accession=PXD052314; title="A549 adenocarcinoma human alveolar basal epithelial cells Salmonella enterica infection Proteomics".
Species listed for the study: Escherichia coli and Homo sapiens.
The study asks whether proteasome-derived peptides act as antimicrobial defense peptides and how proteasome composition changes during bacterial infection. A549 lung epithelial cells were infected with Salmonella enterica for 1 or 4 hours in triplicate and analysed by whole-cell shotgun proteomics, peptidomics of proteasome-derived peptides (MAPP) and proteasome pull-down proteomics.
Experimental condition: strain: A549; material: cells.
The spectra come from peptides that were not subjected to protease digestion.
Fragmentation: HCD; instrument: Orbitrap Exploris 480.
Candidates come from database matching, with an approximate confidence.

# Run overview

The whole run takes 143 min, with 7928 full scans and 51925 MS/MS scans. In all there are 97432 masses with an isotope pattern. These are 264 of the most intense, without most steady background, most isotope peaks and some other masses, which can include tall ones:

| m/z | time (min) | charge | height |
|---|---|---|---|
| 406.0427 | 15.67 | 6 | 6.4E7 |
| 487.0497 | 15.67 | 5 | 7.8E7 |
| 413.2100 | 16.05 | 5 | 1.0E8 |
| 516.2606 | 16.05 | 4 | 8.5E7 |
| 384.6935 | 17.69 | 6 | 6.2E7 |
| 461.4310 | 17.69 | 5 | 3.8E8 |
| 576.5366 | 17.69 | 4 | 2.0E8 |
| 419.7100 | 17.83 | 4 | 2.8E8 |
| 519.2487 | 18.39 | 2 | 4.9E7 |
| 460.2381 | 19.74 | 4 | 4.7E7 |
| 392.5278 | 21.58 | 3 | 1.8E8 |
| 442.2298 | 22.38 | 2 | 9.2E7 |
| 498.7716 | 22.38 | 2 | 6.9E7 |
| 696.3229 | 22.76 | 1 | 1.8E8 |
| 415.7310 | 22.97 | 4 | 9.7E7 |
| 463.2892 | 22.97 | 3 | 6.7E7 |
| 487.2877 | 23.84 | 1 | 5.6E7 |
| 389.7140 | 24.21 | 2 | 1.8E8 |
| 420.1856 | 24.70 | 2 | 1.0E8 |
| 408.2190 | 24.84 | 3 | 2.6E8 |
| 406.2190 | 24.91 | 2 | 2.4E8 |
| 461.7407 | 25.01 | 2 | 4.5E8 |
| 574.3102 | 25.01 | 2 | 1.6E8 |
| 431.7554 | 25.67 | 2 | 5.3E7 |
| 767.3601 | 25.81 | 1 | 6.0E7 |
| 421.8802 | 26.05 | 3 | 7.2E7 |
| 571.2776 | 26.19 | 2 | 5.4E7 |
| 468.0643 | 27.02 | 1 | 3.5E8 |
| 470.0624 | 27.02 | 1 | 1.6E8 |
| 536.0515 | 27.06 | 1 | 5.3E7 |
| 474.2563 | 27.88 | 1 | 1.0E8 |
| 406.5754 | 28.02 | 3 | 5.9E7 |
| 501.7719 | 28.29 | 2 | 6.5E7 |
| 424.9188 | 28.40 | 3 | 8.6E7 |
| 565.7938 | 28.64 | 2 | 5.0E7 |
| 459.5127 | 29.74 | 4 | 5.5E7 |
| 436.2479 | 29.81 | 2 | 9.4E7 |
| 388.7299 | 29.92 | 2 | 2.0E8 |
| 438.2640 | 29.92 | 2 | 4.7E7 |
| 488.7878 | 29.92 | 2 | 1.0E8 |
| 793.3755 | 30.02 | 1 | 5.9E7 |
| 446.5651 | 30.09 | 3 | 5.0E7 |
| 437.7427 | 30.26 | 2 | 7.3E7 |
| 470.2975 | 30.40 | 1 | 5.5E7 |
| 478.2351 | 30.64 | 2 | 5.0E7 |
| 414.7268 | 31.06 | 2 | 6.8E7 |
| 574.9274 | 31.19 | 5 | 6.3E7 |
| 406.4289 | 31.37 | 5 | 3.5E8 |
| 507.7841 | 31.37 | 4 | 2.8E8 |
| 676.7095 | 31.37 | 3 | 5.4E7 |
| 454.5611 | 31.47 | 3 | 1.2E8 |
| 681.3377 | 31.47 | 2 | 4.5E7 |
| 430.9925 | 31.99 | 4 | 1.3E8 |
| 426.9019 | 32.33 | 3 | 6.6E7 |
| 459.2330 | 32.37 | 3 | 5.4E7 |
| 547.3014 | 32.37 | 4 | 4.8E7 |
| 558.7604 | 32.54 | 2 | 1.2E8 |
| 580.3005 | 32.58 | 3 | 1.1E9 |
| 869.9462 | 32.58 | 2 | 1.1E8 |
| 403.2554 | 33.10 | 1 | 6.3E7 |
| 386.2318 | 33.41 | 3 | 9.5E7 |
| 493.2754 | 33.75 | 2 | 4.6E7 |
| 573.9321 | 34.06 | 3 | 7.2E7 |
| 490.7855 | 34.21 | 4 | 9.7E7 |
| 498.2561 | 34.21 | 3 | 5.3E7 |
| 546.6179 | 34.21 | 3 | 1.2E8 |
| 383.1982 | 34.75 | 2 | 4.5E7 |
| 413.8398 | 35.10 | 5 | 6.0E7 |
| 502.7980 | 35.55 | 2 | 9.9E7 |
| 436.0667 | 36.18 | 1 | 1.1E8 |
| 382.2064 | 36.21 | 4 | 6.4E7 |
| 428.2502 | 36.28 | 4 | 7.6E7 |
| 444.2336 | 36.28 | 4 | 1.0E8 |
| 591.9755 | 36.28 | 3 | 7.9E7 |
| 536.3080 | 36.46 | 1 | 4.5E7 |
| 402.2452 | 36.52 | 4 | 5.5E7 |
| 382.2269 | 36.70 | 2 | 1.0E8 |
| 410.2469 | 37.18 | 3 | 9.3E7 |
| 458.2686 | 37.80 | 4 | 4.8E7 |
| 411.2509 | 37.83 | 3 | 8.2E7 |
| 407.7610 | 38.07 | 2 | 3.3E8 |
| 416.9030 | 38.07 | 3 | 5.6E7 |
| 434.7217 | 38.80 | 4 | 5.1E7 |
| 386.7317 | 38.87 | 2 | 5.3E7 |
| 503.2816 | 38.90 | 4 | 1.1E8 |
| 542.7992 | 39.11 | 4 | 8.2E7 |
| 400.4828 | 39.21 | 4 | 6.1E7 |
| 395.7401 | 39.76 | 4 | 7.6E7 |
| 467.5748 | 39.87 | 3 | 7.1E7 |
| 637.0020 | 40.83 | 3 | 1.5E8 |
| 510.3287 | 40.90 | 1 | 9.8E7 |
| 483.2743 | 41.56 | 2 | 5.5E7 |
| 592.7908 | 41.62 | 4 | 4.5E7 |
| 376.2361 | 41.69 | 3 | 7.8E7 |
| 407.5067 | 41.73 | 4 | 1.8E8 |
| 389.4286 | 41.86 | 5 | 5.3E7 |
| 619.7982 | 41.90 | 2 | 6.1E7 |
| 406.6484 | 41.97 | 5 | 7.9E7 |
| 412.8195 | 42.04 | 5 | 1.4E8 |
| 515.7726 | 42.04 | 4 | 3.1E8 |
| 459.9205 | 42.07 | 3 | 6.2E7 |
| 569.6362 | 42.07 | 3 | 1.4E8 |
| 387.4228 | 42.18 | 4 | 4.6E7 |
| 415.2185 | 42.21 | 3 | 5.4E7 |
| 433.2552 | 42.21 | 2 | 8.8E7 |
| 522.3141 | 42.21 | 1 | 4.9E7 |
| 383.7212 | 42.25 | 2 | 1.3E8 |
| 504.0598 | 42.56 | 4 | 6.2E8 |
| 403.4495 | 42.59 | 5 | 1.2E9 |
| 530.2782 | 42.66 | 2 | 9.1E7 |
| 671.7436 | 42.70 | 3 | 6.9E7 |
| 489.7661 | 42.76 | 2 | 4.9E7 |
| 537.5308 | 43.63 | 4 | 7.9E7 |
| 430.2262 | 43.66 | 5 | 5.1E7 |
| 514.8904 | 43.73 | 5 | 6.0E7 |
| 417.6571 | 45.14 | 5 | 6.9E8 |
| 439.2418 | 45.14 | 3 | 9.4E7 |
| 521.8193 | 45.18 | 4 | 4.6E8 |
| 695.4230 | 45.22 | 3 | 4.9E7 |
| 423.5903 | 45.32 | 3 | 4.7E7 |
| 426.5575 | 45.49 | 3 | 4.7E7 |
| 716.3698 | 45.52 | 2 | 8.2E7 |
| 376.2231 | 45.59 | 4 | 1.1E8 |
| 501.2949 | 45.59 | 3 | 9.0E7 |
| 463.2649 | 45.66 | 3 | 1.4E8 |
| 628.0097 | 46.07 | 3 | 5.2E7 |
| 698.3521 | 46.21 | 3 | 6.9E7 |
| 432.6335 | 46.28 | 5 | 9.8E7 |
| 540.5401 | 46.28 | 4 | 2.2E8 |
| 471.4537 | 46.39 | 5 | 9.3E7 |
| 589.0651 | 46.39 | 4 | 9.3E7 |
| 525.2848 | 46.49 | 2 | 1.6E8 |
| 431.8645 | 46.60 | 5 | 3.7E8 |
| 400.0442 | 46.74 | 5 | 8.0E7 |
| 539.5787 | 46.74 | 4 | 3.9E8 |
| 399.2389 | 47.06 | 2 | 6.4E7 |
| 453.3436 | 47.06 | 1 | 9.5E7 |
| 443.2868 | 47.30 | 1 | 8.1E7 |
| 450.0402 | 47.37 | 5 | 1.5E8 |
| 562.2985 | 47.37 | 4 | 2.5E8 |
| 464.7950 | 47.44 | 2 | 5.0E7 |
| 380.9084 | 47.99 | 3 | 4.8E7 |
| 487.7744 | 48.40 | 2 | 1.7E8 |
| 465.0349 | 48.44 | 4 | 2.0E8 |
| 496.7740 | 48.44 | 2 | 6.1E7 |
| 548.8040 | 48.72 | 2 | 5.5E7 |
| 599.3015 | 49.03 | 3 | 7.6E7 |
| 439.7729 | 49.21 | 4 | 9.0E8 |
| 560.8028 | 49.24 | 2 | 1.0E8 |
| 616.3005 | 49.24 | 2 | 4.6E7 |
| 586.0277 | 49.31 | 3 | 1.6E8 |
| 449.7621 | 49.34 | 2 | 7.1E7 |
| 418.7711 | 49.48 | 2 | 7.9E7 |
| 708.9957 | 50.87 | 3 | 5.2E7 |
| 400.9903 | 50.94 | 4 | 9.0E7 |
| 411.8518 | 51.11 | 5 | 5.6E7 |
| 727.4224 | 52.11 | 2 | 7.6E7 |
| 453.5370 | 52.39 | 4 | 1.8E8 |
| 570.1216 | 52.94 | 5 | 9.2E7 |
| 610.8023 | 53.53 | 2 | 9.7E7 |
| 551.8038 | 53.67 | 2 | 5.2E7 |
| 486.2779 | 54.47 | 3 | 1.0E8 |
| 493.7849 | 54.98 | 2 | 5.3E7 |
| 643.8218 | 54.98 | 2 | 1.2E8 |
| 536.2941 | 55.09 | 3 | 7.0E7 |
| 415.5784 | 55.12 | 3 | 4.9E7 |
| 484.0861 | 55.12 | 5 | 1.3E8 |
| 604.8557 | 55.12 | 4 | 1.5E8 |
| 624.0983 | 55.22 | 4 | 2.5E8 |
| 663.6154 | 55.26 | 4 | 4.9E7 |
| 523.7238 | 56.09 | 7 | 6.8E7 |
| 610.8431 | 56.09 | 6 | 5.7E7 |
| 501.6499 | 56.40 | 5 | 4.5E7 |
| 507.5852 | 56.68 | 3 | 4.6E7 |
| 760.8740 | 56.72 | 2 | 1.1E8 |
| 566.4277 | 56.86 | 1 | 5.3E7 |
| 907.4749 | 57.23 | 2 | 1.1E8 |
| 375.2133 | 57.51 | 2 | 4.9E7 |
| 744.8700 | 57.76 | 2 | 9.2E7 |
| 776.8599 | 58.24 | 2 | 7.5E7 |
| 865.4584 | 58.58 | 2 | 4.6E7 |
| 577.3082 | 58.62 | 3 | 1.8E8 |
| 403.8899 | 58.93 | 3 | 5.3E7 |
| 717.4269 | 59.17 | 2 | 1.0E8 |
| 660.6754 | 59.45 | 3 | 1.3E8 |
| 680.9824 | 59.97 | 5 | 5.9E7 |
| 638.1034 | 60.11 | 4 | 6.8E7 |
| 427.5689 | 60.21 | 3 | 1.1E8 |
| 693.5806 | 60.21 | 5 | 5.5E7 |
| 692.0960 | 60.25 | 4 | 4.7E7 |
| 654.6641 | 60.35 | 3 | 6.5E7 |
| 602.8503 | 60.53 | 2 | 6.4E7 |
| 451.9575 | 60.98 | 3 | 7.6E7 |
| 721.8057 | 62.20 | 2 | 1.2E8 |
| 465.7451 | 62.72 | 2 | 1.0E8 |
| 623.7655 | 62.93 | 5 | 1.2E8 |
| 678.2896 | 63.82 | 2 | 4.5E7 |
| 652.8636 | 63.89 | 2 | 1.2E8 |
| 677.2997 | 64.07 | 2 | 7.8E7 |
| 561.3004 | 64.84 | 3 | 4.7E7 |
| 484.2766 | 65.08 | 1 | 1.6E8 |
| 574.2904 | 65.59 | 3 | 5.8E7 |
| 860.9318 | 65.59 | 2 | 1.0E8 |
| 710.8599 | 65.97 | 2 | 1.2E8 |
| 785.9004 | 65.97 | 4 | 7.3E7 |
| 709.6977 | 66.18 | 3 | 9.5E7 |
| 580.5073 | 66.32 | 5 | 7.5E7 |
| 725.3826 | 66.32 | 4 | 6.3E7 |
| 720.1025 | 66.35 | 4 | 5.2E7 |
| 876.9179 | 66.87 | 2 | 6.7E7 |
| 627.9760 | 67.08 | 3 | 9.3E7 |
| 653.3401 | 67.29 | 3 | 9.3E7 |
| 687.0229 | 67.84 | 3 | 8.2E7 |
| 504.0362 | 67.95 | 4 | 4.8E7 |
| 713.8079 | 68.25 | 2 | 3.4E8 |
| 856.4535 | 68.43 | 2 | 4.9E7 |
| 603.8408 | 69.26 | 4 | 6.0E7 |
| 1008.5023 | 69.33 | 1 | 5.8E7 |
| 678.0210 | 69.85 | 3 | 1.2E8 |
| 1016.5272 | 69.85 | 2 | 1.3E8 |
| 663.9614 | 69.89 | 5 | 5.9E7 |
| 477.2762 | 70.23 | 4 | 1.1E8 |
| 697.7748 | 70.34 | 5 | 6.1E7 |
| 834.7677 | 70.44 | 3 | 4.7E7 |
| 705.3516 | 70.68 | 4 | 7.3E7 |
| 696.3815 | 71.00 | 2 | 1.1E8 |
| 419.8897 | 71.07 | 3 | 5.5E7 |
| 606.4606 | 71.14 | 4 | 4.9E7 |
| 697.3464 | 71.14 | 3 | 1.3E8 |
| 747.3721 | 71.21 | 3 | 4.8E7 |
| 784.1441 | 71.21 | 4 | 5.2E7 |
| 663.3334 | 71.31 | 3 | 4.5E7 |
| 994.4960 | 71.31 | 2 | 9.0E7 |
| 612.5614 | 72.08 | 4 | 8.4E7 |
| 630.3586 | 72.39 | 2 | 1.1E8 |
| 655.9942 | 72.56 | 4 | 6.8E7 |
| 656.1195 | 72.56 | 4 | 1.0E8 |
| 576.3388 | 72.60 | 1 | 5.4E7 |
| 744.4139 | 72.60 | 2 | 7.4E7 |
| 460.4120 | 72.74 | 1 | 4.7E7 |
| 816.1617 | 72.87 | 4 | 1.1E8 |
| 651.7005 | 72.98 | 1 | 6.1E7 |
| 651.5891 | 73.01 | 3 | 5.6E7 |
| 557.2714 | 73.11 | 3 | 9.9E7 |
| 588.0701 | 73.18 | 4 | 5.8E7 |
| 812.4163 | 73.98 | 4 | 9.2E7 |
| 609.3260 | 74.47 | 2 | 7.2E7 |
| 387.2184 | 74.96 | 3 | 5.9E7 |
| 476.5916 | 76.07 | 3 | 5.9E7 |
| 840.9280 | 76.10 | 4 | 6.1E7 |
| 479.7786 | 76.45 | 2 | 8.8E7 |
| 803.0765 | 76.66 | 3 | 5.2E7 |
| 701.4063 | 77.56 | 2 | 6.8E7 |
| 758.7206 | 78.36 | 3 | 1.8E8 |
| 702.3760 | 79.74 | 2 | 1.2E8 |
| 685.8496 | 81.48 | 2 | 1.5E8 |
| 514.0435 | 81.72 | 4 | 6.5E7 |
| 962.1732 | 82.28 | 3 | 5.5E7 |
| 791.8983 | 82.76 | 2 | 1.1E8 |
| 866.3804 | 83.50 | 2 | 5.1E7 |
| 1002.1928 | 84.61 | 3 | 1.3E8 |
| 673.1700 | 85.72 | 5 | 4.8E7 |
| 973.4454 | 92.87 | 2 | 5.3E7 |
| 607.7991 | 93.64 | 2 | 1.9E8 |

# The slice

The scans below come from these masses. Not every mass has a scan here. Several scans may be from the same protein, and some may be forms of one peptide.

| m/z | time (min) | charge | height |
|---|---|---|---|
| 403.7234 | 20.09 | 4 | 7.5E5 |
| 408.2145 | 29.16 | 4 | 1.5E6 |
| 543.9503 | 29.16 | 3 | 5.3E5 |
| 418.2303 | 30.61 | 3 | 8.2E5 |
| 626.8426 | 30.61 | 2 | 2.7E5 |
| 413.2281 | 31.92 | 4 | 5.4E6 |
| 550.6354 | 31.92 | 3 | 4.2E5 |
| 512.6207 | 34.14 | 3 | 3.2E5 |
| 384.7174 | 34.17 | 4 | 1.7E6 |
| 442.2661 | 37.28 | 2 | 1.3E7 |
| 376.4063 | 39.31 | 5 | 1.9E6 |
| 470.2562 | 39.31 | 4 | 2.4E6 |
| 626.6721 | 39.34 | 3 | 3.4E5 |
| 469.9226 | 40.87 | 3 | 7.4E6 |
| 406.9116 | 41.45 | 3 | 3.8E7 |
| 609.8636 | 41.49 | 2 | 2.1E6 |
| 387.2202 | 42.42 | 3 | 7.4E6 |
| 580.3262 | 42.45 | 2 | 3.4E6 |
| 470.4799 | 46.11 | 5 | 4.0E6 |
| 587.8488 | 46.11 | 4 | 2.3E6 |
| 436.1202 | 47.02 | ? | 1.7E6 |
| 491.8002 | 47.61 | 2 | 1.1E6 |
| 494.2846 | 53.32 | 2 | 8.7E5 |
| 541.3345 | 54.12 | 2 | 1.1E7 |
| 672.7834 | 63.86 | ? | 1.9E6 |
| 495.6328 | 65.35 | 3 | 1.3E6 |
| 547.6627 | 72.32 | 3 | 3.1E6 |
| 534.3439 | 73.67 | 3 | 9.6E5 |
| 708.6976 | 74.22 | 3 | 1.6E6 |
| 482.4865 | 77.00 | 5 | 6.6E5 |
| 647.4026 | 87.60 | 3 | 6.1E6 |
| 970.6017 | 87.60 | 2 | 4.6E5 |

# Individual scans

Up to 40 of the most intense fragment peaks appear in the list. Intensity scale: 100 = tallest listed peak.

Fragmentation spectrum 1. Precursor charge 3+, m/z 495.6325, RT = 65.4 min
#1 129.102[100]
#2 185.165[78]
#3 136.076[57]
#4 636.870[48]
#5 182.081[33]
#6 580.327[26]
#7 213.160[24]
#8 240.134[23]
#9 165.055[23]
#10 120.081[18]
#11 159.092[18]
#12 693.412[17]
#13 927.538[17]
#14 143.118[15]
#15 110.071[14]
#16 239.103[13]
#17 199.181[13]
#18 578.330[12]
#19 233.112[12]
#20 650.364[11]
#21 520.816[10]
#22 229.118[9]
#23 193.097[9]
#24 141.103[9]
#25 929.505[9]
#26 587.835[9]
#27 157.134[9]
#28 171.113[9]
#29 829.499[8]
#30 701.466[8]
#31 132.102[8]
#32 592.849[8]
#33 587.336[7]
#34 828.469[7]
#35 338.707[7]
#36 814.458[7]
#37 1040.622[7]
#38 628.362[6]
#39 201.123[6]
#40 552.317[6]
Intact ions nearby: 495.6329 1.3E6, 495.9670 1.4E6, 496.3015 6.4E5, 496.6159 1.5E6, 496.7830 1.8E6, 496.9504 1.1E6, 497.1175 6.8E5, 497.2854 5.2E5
Fragment ions: 233.112 y2 +DV | 580.327 y10^2 | 636.870 y11^2 +L | 693.412 y12^2 +L | 213.160 b2 +VL | 1040.622 b9 | 520.816 b9^2 | 628.362 y11-NH3^2 | 185.165 a2 | 159.092 Imm-W
What it could be:
  VLLGSWQKKVLDV [almost certain, 99%]
From: 26S proteasome non-ATPase regulatory subunit 7 (PSMD7, P51665)

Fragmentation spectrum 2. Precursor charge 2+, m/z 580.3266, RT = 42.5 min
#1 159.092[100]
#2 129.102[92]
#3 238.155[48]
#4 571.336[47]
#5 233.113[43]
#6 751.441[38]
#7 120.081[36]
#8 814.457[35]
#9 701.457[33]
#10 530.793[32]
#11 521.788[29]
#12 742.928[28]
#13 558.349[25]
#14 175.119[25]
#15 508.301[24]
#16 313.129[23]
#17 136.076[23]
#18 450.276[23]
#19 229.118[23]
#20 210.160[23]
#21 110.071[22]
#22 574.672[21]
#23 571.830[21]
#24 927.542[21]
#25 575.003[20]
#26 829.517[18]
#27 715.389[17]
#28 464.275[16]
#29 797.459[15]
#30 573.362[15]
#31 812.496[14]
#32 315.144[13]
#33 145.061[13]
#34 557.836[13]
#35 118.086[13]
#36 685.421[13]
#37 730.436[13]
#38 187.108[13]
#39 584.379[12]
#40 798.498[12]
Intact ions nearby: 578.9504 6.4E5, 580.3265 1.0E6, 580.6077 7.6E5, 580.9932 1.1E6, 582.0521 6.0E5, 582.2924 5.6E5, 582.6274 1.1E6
Fragment ions: 118.086 y1 +V | 233.113 y2 +D | 573.362 y5 +KVL | 701.457 y6 +K | 829.517 y7 +Q | 508.301 y8^2 +W | 145.061 b2 +GS | 715.389 b6 | 814.457 b7 +V | 927.542 b8 +L | 464.275 b8^2 | 521.788 b9^2 +D | 313.129 b3-H2O | 571.336 int(WQKK) | 159.092 Imm-W
What it could be:
  GSWQKKVLDV [almost certain, 99%]
From: 26S proteasome non-ATPase regulatory subunit 7 (PSMD7, P51665)

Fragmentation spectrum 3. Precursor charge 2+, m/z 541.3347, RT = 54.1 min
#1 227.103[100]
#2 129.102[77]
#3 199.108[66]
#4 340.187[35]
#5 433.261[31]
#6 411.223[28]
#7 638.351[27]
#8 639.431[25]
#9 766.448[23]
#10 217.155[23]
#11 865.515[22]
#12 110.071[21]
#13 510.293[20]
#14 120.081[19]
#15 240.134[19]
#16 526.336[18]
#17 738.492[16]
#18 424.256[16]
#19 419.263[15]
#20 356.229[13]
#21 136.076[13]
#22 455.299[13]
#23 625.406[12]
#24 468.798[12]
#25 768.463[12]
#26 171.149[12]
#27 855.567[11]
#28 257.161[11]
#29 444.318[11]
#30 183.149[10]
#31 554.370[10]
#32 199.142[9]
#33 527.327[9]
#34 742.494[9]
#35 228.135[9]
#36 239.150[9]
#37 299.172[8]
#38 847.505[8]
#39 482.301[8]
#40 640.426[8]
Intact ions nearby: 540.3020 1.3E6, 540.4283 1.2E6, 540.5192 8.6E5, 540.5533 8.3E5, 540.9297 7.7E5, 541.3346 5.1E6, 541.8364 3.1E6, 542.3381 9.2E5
Fragment ions: 217.155 y2 +VV | 444.318 y4 +KV | 855.567 y8 | 227.103 b2 +PE | 340.187 b3 +L | 411.223 b4 +A | 510.293 b5 +V | 638.351 b6 +Q | 766.448 b7 +K | 865.515 b8 +V | 433.261 b8^2 | 199.142 y2-H2O | 847.505 b8-H2O | 424.256 b8-H2O^2 | 199.108 a2 | 482.301 a5 | 228.135 int(VQ) | 257.161 int(QK) | 299.172 int(AVQ) | 356.229 int(VQK) | 455.299 int(VQKV)
What it could be:
  PELAVQKVVV [almost certain, 99%]
From: 26S proteasome non-ATPase regulatory subunit 7 (PSMD7, P51665)

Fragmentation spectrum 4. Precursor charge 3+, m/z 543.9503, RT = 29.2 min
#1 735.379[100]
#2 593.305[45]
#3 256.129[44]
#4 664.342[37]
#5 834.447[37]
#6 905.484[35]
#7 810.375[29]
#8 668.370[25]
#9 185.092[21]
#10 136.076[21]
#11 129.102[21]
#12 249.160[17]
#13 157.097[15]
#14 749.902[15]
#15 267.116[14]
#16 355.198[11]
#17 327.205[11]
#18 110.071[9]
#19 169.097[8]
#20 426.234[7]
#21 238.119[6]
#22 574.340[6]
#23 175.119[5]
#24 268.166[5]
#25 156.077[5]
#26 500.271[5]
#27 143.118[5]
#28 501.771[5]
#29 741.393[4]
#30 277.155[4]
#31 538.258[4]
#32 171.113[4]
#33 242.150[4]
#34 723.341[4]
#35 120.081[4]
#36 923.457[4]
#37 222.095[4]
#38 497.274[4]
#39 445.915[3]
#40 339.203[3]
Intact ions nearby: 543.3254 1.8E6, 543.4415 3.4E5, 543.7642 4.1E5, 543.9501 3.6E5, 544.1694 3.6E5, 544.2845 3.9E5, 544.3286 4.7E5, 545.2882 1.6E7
Fragment ions: 175.119 y1 +R | 574.340 y9^2 | 668.370 y11^2 +GM | 445.915 y11^3 | 749.902 y12^2 +Y | 500.271 y12^3 | 741.393 y12-NH3^2 | 267.116 a2 | 120.081 Imm-F | 136.076 Imm-Y
What it could be:
  MYGMFKKVNARER [highly likely, 90%]
From: 26S proteasome non-ATPase regulatory subunit 7 (PSMD7, P51665)

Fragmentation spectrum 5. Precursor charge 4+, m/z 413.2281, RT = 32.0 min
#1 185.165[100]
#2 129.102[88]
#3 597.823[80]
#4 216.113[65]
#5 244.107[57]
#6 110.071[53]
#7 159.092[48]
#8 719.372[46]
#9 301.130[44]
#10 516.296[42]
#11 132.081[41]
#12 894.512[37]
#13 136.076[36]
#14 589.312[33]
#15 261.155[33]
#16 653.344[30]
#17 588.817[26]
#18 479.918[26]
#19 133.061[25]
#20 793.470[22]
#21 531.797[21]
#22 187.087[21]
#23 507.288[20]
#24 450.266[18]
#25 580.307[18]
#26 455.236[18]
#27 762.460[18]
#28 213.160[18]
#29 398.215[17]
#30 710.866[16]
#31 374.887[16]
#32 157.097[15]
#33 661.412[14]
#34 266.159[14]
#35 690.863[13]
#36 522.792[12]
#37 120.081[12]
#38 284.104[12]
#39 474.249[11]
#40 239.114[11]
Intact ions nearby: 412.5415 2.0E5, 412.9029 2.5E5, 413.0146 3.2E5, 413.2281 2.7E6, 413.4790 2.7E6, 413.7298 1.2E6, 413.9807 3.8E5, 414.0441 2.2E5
Fragment ions: 133.061 y1 +N | 261.155 y2 +K | 398.215 y3 +H | 793.470 y7 | 894.512 y8 +T | 516.296 y9^2 +H | 597.823 y10^2 +Y | 690.863 y11^2 +W | 719.372 y12^2 +G | 479.918 y12^3 | 213.160 b2 +IV | 507.288 y9-H2O^2 | 588.817 y10-H2O^2 | 589.312 y10-NH3^2 | 710.866 y12-NH3^2 | 185.165 a2 | 129.102 int(VG-CO) | 157.097 int(VG) | 216.113 int(GW-CO) | 239.114 int(HT) | 244.107 int(GW) | 266.159 int(HK) | 301.130 int(YH) | 110.071 Imm-H | 136.076 Imm-Y | 159.092 Imm-W
What it could be:
  IVGWYHTGPKLHKN [almost certain, 99%]
From: 26S proteasome non-ATPase regulatory subunit 7 (PSMD7, P51665)

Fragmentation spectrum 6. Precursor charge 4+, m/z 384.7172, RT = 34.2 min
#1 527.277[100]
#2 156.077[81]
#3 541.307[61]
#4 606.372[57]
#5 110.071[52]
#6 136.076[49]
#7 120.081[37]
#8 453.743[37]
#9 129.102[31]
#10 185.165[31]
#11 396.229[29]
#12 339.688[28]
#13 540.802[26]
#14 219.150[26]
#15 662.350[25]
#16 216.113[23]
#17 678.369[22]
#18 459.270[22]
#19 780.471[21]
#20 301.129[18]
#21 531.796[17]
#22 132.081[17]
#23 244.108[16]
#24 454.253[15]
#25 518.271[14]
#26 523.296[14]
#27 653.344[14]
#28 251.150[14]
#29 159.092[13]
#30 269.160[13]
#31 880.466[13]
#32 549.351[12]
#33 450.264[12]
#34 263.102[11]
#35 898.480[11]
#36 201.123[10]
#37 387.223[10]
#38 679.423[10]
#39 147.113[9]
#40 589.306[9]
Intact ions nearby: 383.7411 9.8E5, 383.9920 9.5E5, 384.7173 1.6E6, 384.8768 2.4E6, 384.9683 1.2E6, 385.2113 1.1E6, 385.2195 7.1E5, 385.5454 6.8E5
Relative to scan 5, this peptide measures about 114.04 Da lighter. Shifted by that mass, divided by the ion's charge: scan 5's y2 to 147.113 (y1 here), y7 to 679.423 (y6 here), y8 to 780.471 (y7 here), y9^2 to 459.270 (y8^2 here), y10^2 to 540.802 (y9^2 here).
Fragment ions: 147.113 y1 +K | 679.423 y6 | 780.471 y7 +T | 459.270 y8^2 +H | 540.802 y9^2 +Y | 662.350 y11^2 +GW | 129.102 y1-H2O | 450.264 y8-H2O^2 | 531.796 y9-H2O^2 | 653.344 y11-H2O^2 | 185.165 a2 | 110.071 Imm-H | 136.076 Imm-Y | 159.092 Imm-W
What it could be:
  IVGWYHTGPKLHK [almost certain, 99%]
From: 26S proteasome non-ATPase regulatory subunit 7 (PSMD7, P51665)

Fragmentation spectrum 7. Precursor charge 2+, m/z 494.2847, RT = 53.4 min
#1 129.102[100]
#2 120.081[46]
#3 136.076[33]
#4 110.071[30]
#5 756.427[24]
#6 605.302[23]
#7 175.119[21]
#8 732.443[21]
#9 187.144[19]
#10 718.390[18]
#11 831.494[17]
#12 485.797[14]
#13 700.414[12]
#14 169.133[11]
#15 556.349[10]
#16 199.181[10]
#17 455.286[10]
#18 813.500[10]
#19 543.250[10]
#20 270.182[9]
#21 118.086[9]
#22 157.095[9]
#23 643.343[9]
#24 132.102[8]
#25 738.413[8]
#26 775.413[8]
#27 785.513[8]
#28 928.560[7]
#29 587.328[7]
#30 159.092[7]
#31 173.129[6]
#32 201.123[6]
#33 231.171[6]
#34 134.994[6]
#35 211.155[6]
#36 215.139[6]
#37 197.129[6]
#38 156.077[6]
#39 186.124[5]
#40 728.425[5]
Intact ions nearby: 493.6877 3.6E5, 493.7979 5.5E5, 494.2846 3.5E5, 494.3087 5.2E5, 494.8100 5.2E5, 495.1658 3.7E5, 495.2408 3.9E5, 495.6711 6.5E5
Fragment ions: 605.302 y5 | 718.390 y6 +L | 157.095 b2 +GV | 270.182 b3 +L | 129.102 a2 | 159.092 Imm-W
What it could be:
  GVLLGSWQK [about even, 60%]
From: 26S proteasome non-ATPase regulatory subunit 7 (PSMD7, P51665), if the peptide is right

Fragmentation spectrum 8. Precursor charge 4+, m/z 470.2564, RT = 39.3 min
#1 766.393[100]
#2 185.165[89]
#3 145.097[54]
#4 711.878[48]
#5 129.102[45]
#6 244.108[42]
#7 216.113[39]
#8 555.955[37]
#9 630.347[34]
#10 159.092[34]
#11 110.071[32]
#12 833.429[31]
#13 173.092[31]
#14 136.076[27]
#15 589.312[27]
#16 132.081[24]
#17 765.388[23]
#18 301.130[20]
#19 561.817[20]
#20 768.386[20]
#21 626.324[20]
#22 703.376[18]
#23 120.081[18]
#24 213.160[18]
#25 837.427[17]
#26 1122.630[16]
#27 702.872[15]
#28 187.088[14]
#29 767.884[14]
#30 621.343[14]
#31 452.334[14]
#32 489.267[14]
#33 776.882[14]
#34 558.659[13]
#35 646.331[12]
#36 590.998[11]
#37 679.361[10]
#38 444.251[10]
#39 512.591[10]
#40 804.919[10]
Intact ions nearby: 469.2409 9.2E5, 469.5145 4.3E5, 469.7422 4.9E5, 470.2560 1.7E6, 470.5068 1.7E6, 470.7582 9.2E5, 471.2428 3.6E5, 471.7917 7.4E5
Compared with scan 5, this peptide measures about 228.11 Da heavier. Recurring here: scan 5's b2. Moved by the same mass, divided by the ion's charge: scan 5's y2 to 489.267 (y4 here), y3 to 626.324 (y5 here), y8 to 1122.630 (y10 here), y9^2 to 630.347 (y11^2 here), y10^2 to 711.878 (y12^2 here).
Fragment ions: 489.267 y4 | 626.324 y5 +H | 1122.630 y10 | 561.817 y10^2 | 630.347 y11^2 +H | 711.878 y12^2 +Y | 804.919 y13^2 +W | 833.429 y14^2 +G | 555.955 y14^3 | 213.160 b2 +IV | 621.343 y11-H2O^2 | 702.872 y12-H2O^2 | 185.165 a2 | 216.113 int(GW-CO) | 244.108 int(GW) | 301.130 int(YH) | 110.071 Imm-H | 136.076 Imm-Y | 159.092 Imm-W | 703.376 y12-H2O^2 iso1
What it could be:
  IVGWYHTGPKLHKNDI [highly likely, 90%]
From: 26S proteasome non-ATPase regulatory subunit 7 (PSMD7, P51665)

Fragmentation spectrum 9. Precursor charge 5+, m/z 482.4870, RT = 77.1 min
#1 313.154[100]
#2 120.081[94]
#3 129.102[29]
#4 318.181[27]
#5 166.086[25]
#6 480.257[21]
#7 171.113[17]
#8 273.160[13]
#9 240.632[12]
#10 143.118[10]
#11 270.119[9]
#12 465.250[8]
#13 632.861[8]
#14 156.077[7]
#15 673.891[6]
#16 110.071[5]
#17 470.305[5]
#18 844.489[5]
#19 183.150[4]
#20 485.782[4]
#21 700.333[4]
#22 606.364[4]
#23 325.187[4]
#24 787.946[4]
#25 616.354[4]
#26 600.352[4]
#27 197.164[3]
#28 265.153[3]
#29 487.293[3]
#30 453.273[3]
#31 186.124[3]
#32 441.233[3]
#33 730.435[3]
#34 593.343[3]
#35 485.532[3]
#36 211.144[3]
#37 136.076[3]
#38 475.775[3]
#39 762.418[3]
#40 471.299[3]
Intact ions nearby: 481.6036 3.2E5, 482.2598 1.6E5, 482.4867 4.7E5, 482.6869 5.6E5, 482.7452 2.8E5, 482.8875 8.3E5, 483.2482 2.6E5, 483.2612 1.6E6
Fragment ions: 156.077 y1 +H | 270.119 y2 +N | 480.257 y4 +PI | 240.632 y4^2 | 593.343 y5 +L | 475.775 y9^2 | 616.354 b10^2 | 844.489 b15^2 | 453.273 b4-NH3 | 110.071 Imm-H | 136.076 Imm-Y
What it could be:
  KLLDIRSYLEKVATGKLPINH [highly likely, 90%]
From: 26S proteasome non-ATPase regulatory subunit 7 (PSMD7, P51665)

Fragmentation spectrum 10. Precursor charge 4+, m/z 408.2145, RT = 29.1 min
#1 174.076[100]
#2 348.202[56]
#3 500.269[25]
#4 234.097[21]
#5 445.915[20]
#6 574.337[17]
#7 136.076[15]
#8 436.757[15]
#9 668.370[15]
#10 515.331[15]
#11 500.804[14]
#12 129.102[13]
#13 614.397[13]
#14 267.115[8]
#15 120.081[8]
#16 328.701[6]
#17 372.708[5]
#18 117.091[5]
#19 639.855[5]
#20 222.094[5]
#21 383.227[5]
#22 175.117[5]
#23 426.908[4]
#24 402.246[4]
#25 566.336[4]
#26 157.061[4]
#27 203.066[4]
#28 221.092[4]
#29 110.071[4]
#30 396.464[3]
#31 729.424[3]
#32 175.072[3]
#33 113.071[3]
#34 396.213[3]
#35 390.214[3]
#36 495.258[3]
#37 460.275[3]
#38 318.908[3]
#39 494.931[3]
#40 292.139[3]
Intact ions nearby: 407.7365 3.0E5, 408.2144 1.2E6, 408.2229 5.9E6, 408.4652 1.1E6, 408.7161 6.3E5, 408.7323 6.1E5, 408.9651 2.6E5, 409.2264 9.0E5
The same neutral mass as scan 4, in a different charge state and at about the same time. Shared peaks include that scan's y1, y9^2, y11^2, y11^3 and y12^3.
Fragment ions: 175.117 y1 +R | 372.708 y6^2 | 436.757 y7^2 +K | 500.804 y8^2 +K | 574.337 y9^2 +F | 383.227 y9^3 | 639.855 y10^2 +M | 426.908 y10^3 | 668.370 y11^2 +G | 445.915 y11^3 | 500.269 y12^3 +Y | 267.115 a2 | 120.081 Imm-F | 136.076 Imm-Y
What it could be:
  MYGMFKKVNARER [almost certain, 99%]
From: 26S proteasome non-ATPase regulatory subunit 7 (PSMD7, P51665)

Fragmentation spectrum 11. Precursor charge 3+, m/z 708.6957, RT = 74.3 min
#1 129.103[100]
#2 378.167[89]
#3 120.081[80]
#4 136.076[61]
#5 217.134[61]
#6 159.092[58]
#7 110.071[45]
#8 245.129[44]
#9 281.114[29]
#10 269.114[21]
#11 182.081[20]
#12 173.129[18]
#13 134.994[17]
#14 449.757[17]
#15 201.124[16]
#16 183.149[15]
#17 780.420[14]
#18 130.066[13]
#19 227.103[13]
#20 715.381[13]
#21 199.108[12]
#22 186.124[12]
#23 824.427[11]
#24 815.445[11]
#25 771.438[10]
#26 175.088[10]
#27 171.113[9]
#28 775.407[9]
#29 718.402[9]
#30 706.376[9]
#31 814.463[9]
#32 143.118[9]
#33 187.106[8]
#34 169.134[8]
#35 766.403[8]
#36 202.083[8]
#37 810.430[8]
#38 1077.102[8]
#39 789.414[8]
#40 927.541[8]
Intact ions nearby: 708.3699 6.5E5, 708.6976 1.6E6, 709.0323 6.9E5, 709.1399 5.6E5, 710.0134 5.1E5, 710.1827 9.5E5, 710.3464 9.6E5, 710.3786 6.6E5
Compared with scan 2, this peptide measures about 964.43 Da heavier. Shared peaks include that scan's b6, b7 and b8.
Fragment ions: 281.114 y2 +FD | 378.167 y3 +P | 715.381 b6 | 814.463 b7 +V | 927.541 b8 +L | 824.427 b15^2 | 706.376 b13-H2O^2 | 120.081 Imm-F | 159.092 Imm-W
What it could be:
  GSWQKKVLDVSNSFAVPFD [highly likely, 90%]
From: 26S proteasome non-ATPase regulatory subunit 7 (PSMD7, P51665)

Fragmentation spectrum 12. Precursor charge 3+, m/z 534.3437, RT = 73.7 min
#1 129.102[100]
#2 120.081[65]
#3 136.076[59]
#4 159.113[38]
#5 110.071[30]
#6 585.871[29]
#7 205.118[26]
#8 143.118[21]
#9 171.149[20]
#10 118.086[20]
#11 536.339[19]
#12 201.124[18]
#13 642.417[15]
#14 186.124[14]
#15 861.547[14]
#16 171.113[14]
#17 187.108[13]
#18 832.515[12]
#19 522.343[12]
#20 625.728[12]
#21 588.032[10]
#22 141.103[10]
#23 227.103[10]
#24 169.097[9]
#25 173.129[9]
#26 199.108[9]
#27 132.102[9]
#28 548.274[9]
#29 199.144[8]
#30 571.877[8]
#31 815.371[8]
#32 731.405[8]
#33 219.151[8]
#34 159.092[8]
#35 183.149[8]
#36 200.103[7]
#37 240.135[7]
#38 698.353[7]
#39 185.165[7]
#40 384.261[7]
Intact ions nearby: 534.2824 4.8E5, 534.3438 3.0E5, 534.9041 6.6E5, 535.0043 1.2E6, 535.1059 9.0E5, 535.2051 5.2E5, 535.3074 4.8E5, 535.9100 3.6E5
Fragment ions: 118.086 y1 +V | 205.118 y2 +S | 171.113 b2 +AV | 536.339 b10^2 | 585.871 b11^2 +V | 642.417 b12^2 +L | 187.108 y2-H2O | 143.118 a2 | 110.071 Imm-H
What it could be:
  AVQKVVVHPLVLLSV [almost certain, 99%]
From: 26S proteasome non-ATPase regulatory subunit 7 (PSMD7, P51665)

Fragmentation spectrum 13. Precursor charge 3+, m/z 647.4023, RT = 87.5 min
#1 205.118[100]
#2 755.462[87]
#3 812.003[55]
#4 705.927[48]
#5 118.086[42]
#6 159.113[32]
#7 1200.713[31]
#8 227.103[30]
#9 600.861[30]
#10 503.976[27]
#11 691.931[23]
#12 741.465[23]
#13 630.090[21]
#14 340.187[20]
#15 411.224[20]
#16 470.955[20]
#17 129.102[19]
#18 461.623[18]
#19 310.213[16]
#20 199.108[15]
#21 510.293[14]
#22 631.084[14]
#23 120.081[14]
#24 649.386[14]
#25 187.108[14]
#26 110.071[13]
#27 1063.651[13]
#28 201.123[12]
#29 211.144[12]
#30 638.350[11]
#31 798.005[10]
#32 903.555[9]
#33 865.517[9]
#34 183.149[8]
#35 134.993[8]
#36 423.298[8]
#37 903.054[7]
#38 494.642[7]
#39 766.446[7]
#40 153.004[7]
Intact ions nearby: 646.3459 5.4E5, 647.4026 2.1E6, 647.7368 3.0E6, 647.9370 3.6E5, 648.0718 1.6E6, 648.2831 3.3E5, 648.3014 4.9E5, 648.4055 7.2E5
Relative to scan 12, this peptide measures about 339.18 Da heavier. Recurring here: that scan's y1 and y2. Moved by the same mass, divided by the ion's charge: scan 12's b2 to 510.293 (b5 here), b10^2 to 705.927 (b13^2 here), b11^2 to 755.462 (b14^2 here), b12^2 to 812.003 (b15^2 here).
Fragment ions: 118.086 y1 +V | 205.118 y2 +S | 227.103 b2 +PE | 340.187 b3 +L | 411.224 b4 +A | 510.293 b5 +V | 638.350 b6 +Q | 766.446 b7 +K | 865.517 b8 +V | 1063.651 b10 +VV | 1200.713 b11 +H | 600.861 b11^2 | 649.386 b12^2 +P | 705.927 b13^2 +L | 755.462 b14^2 +V | 812.003 b15^2 +L | 187.108 y2-H2O | 903.054 b17-H2O^2 | 903.555 b17-NH3^2 | 199.108 a2 | 183.149 int(PL-CO) | 201.123 int(LS) | 211.144 int(PL) | 310.213 int(PLV) | 423.298 int(PLVL) | 110.071 Imm-H
What it could be:
  PELAVQKVVVHPLVLLSV [almost certain, 99%]
From: 26S proteasome non-ATPase regulatory subunit 7 (PSMD7, P51665)

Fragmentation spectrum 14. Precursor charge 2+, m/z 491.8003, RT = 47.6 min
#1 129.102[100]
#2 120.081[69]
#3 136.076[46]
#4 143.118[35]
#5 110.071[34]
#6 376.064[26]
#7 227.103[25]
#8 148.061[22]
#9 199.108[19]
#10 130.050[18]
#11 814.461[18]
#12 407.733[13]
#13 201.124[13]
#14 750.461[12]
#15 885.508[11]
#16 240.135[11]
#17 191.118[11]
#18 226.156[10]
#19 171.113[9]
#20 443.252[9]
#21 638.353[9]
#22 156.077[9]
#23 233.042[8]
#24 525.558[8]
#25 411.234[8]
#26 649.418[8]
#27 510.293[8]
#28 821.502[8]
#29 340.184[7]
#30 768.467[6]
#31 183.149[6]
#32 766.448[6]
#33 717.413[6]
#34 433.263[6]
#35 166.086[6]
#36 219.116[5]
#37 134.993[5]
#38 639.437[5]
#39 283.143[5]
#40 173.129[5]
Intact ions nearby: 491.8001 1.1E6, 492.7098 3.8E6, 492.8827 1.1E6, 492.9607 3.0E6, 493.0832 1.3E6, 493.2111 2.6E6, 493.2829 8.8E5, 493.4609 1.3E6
Relative to scan 3, the neutral mass is about 99.07 Da lighter. The peaks in common include scan 3's b2, b3, b5, b6, b7 and b8^2.
Fragment ions: 227.103 b2 +PE | 340.184 b3 +L | 510.293 b5 +AV | 638.353 b6 +Q | 766.448 b7 +K | 433.263 b8^2 +V | 199.108 a2
What it could be:
  PELAVQKVV [more likely than not, 80%]
From: 26S proteasome non-ATPase regulatory subunit 7 (PSMD7, P51665), if the peptide is right

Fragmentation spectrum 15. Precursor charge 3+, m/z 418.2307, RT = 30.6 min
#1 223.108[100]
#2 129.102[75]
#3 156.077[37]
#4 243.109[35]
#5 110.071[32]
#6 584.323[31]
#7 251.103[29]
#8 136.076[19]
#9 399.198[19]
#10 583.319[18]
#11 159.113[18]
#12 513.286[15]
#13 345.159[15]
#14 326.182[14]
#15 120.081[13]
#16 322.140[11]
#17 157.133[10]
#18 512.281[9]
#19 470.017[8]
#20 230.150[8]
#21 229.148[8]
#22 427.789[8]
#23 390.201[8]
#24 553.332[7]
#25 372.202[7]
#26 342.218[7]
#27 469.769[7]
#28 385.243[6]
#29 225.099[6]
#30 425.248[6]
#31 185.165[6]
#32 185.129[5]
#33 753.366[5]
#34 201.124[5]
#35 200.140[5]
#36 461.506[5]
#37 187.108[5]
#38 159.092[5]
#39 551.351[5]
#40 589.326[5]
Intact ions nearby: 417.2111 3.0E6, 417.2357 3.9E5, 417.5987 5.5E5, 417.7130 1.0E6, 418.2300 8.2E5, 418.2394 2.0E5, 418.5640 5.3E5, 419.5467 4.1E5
Fragment ions: 326.182 y3 +HGL | 425.248 y4 +V | 583.319 y10^2 | 372.202 b3 +SQR | 110.071 Imm-H
What it could be:
  SQRITNQVHGL [highly likely, 90%]
From: 26S proteasome non-ATPase regulatory subunit 7 (PSMD7, P51665)

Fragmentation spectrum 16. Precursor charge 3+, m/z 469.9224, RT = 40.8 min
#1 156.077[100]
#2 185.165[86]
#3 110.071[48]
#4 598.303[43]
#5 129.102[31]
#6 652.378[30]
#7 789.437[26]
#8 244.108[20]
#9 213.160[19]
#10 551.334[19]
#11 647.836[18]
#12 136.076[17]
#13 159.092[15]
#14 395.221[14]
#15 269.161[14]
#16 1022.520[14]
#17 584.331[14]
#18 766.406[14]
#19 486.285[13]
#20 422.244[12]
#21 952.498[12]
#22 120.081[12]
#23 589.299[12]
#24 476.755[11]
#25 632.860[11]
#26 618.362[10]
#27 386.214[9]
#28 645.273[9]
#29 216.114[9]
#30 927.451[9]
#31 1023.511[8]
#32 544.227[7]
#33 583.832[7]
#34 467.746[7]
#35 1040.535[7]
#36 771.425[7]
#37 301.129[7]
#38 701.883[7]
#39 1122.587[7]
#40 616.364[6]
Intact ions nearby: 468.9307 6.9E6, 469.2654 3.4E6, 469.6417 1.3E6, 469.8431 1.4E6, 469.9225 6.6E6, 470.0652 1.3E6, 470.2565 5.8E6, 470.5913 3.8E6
Compared with scan 6, the neutral mass is about 128.09 Da lighter. Moved by the same mass, divided by the ion's charge: that scan's y6 to 551.334 (y5 here), y7 to 652.378 (y6 here), y8^2 to 395.221 (y7^2 here), y9^2 to 476.755 (y8^2 here), y11^2 to 598.303 (y10^2 here).
Fragment ions: 156.077 y1 +H | 269.161 y2 +L | 551.334 y5 +GPK | 652.378 y6 +T | 789.437 y7 +H | 395.221 y7^2 | 952.498 y8 +Y | 476.755 y8^2 | 598.303 y10^2 +GW | 647.836 y11^2 +V | 213.160 b2 +IV | 771.425 y7-H2O | 386.214 y7-H2O^2 | 467.746 y8-H2O^2 | 589.299 y10-H2O^2 | 185.165 a2 | 216.114 int(GW-CO) | 244.108 int(GW) | 301.129 int(YH) | 544.227 int(GWYH) | 110.071 Imm-H | 136.076 Imm-Y | 159.092 Imm-W
What it could be:
  IVGWYHTGPKLH [almost certain, 99%]
From: 26S proteasome non-ATPase regulatory subunit 7 (PSMD7, P51665)

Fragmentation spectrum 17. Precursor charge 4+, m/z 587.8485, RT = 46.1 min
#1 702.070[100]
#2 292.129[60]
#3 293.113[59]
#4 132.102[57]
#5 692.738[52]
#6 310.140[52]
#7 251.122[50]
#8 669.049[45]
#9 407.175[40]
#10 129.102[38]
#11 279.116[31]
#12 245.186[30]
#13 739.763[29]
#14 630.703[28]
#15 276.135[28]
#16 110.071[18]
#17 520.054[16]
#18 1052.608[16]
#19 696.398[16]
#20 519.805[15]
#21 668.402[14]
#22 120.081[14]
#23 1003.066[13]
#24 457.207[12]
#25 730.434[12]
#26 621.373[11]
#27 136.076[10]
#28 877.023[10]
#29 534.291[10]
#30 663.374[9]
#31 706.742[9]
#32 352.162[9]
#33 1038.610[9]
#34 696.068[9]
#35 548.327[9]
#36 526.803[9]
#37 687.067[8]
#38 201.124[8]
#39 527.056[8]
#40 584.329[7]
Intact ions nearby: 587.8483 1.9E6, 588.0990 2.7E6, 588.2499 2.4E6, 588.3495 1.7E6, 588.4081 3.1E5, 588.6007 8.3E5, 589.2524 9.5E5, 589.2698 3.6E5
Fragment ions: 132.102 y1 +L | 245.186 y2 +L | 352.162 b3 +VDH | 534.291 b9^2 | 1003.066 b18^2 | 669.049 b18^3 | 1052.608 b19^2 +V | 702.070 b19^3 | 739.763 b20^3 +L | 110.071 Imm-H | 120.081 Imm-F
What it could be:
  VDHFNRIGKVGNQKRVVGVLL [highly likely, 90%]
From: 26S proteasome non-ATPase regulatory subunit 7 (PSMD7, P51665)

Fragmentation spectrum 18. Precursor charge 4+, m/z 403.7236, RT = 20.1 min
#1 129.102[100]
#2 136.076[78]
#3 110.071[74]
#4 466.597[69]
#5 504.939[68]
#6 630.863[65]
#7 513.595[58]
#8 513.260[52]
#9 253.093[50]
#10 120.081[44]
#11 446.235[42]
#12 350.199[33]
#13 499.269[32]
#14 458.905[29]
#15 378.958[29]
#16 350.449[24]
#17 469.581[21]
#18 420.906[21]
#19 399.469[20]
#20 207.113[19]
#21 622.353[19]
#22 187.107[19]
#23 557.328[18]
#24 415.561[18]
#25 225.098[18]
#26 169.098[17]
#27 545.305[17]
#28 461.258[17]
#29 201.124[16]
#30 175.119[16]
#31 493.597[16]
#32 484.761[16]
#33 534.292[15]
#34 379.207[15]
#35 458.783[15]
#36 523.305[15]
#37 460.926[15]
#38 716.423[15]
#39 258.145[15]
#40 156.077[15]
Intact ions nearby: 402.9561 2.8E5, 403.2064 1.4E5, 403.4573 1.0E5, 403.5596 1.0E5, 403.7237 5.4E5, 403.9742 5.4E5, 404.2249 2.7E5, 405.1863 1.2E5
Fragment ions: 446.235 y4 | 545.305 y5 +V | 557.328 y10^2 | 630.863 y11^2 +F | 420.906 y11^3 | 466.597 y12^3 +H | 350.199 y12^4 | 504.939 y13^3 +D | 378.958 y13^4 | 534.292 b9^2 | 129.102 y1-H2O | 258.145 y2-NH3 | 622.353 y11-NH3^2 | 187.107 a2 | 399.469 p-NH3^4 | 225.098 int(DH-CO) | 253.093 int(DH) | 110.071 Imm-H | 120.081 Imm-F | 350.449 y12^4 iso1 | 379.207 y13^4 iso1
What it could be:
  VDHFNRIGKVGNQK [highly likely, 90%]
From: 26S proteasome non-ATPase regulatory subunit 7 (PSMD7, P51665)

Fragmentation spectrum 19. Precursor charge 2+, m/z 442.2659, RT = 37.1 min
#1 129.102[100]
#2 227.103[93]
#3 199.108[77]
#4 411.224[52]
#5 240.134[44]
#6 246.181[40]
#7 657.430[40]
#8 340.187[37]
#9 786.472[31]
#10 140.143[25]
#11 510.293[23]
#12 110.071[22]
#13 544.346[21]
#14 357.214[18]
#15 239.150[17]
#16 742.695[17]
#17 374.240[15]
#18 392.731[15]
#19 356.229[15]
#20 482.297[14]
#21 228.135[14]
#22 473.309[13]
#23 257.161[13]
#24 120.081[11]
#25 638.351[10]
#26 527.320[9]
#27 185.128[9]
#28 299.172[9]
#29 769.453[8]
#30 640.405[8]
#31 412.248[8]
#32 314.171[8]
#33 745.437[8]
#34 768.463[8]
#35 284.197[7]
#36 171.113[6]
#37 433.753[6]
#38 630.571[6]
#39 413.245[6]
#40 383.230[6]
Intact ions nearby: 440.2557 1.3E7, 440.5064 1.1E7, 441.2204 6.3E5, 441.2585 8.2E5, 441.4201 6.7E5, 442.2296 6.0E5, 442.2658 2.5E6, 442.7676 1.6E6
Compared with scan 3, the neutral mass is about 198.14 Da lighter. Recurring here: that scan's b2, b3, b4, b5 and b6. Shifted by that mass: scan 3's y4 to 246.181 (y2 here), y8 to 657.430 (y6 here).
Fragment ions: 246.181 y2 +KV | 374.240 y3 +Q | 473.309 y4 +V | 544.346 y5 +A | 657.430 y6 +L | 786.472 y7 +E | 227.103 b2 +PE | 340.187 b3 +L | 411.224 b4 +A | 510.293 b5 +V | 638.351 b6 +Q | 356.229 y3-H2O | 357.214 y3-NH3 | 527.320 y5-NH3 | 640.405 y6-NH3 | 768.463 y7-H2O | 199.108 a2 | 383.230 a4 | 482.297 a5 | 433.753 p-NH3^2 | 171.113 int(AV) | 185.128 int(LA) | 228.135 int(VQ) | 257.161 int(QK) | 284.197 int(LAV) | 299.172 int(AVQ) | 314.171 int(ELA)
What it could be:
  PELAVQKV [almost certain, 99%]
From: 26S proteasome non-ATPase regulatory subunit 7 (PSMD7, P51665)

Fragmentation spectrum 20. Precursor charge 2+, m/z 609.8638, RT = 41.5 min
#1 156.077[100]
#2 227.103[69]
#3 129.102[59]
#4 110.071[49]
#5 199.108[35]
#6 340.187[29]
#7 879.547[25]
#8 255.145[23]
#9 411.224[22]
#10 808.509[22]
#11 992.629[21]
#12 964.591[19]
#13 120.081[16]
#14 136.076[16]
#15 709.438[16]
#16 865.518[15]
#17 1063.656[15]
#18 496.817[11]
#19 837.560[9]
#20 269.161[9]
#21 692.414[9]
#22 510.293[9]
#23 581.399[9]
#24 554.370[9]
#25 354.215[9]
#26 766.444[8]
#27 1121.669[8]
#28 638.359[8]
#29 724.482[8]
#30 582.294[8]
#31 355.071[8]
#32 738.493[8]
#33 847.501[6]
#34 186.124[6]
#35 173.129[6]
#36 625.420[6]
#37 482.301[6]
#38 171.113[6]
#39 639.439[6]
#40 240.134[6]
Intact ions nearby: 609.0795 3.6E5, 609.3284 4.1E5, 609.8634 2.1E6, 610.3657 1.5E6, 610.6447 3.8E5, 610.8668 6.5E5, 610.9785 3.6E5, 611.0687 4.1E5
Against scan 3, the neutral mass is about 137.06 Da heavier. Recurring here: scan 3's b2, b3, b4, b5, b7 and b8. Shifted by that mass: that scan's y2 to 354.215 (y3 here), y8 to 992.629 (y9 here).
Fragment ions: 156.077 y1 +H | 255.145 y2 +V | 354.215 y3 +V | 709.438 y6 +QKV | 808.509 y7 +V | 879.547 y8 +A | 992.629 y9 +L | 496.817 y9^2 | 1121.669 y10 +E | 227.103 b2 +PE | 340.187 b3 +L | 411.224 b4 +A | 510.293 b5 +V | 766.444 b7 +QK | 865.518 b8 +V | 964.591 b9 +V | 1063.656 b10 +V | 692.414 y6-NH3 | 847.501 b8-H2O | 199.108 a2 | 482.301 a5 | 171.113 int(AV) | 110.071 Imm-H
What it could be:
  PELAVQKVVVH [almost certain, 99%]
From: 26S proteasome non-ATPase regulatory subunit 7 (PSMD7, P51665)

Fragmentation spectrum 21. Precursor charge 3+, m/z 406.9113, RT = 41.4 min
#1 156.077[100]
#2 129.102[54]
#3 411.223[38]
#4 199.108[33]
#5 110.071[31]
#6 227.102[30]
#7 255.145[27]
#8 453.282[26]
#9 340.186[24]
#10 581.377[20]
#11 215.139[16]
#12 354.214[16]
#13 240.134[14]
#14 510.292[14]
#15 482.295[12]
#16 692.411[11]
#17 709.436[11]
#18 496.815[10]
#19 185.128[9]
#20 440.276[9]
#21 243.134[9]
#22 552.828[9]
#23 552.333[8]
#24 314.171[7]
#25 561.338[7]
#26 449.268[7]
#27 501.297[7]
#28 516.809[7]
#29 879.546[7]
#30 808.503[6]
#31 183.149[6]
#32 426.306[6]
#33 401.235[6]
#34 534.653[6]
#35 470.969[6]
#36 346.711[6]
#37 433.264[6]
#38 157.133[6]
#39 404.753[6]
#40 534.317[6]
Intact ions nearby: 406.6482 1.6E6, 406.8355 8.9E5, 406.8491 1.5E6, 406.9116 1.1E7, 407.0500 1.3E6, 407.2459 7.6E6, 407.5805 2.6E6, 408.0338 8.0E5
Same neutral mass as scan 20, in a different charge state and at about the same time. Shared peaks include scan 20's b5, y1, y2, y3, y6, y7, y8 and y9^2.
Fragment ions: 156.077 y1 +H | 255.145 y2 +V | 354.214 y3 +V | 453.282 y4 +V | 581.377 y5 +K | 709.436 y6 +Q | 808.503 y7 +V | 404.753 y7^2 | 879.546 y8 +A | 440.276 y8^2 | 496.815 y9^2 +L | 561.338 y10^2 +E | 227.102 b2 +PE | 340.186 b3 +L | 411.223 b4 +A | 510.292 b5 +V | 433.264 b8^2 +QKV | 692.411 y6-NH3 | 346.711 y6-NH3^2 | 552.333 y10-H2O^2 | 552.828 y10-NH3^2 | 199.108 a2 | 482.295 a5 | 401.235 p-NH3^3 | 157.133 int(LA-CO) | 185.128 int(LA) | 215.139 int(EL-CO) | 243.134 int(EL) | 314.171 int(ELA) | 426.306 int(KVVV) | 110.071 Imm-H
What it could be:
  PELAVQKVVVH [almost certain, 99%]
From: 26S proteasome non-ATPase regulatory subunit 7 (PSMD7, P51665)

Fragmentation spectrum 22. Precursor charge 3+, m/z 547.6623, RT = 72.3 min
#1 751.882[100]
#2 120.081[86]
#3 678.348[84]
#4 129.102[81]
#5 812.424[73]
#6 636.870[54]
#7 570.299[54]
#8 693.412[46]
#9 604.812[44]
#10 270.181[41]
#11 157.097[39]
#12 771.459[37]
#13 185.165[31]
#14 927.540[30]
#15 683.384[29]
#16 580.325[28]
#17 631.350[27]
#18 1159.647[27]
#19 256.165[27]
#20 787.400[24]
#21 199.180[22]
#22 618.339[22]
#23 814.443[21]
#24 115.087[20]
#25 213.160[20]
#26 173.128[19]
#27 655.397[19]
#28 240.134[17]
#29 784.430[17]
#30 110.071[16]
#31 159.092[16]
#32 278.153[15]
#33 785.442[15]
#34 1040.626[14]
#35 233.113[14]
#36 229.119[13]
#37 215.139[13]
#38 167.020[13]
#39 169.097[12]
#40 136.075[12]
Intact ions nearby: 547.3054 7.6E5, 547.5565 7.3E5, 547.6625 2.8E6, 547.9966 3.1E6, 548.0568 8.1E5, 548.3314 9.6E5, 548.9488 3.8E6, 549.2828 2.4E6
Against scan 1, this peptide measures about 156.09 Da heavier. Shared peaks include that scan's y2, y10^2, y11^2 and y12^2.
Fragment ions: 233.113 y2 +DV | 1159.647 y10 | 580.325 y10^2 | 636.870 y11^2 +L | 693.412 y12^2 +L | 771.459 y14^2 +GV | 157.097 b2 +VG | 256.165 b3 +V | 129.102 a2 | 270.181 int(GVL) | 159.092 Imm-W
What it could be:
  VGVLLGSWQKKVLDV [highly likely, 90%]
From: 26S proteasome non-ATPase regulatory subunit 7 (PSMD7, P51665)

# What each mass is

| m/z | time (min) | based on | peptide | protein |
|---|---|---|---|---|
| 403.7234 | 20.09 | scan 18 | VDHFNRIGKVGNQK | PSMD7 |
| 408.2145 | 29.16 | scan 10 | MYGMFKKVNARER | PSMD7 |
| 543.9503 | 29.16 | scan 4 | MYGMFKKVNARER | PSMD7 |
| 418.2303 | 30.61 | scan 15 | SQRITNQVHGL | PSMD7 |
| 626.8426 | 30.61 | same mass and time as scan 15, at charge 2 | SQRITNQVHGL | PSMD7 |
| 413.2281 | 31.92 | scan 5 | IVGWYHTGPKLHKN | PSMD7 |
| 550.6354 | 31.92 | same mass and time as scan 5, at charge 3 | IVGWYHTGPKLHKN | PSMD7 |
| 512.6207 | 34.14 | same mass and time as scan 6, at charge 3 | IVGWYHTGPKLHK | PSMD7 |
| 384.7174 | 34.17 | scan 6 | IVGWYHTGPKLHK | PSMD7 |
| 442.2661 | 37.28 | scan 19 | PELAVQKV | PSMD7 |
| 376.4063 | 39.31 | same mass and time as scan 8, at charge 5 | IVGWYHTGPKLHKNDI | PSMD7 |
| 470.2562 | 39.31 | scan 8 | IVGWYHTGPKLHKNDI | PSMD7 |
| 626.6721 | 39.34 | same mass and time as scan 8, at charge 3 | IVGWYHTGPKLHKNDI | PSMD7 |
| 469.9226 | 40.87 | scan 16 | IVGWYHTGPKLH | PSMD7 |
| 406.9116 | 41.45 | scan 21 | PELAVQKVVVH | PSMD7 |
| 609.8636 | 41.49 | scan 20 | PELAVQKVVVH | PSMD7 |
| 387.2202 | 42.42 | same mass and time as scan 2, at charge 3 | GSWQKKVLDV | PSMD7 |
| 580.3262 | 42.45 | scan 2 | GSWQKKVLDV | PSMD7 |
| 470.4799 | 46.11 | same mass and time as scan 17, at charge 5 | VDHFNRIGKVGNQKRVVGVLL | PSMD7 |
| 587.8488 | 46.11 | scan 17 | VDHFNRIGKVGNQKRVVGVLL | PSMD7 |
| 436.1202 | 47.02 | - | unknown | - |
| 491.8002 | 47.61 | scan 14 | PELAVQKVV (uncertain) | PSMD7, if the peptide is right |
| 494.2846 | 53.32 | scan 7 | GVLLGSWQK (uncertain) | PSMD7, if the peptide is right |
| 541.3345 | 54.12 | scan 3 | PELAVQKVVV | PSMD7 |
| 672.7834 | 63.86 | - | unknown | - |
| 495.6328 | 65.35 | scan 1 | VLLGSWQKKVLDV | PSMD7 |
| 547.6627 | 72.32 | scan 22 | VGVLLGSWQKKVLDV | PSMD7 |
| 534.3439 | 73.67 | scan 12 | AVQKVVVHPLVLLSV | PSMD7 |
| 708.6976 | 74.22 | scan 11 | GSWQKKVLDVSNSFAVPFD | PSMD7 |
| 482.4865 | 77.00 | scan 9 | KLLDIRSYLEKVATGKLPINH | PSMD7 |
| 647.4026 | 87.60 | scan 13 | PELAVQKVVVHPLVLLSV | PSMD7 |
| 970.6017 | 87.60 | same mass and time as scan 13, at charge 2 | PELAVQKVVVHPLVLLSV | PSMD7 |

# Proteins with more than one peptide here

- Scans 1, 2, 3, 4, 5, 6, 8, 9, 10, 11, 12, 13, 15, 16, 17, 18, 19, 20, 21 and 22: 18 peptides of 26S proteasome non-ATPase regulatory subunit 7 (PSMD7, P51665). These scans cover residues 2-59, 78-106, 188-198 and 204-224 of its 324 residues. Scans 7 and 14 may belong here too.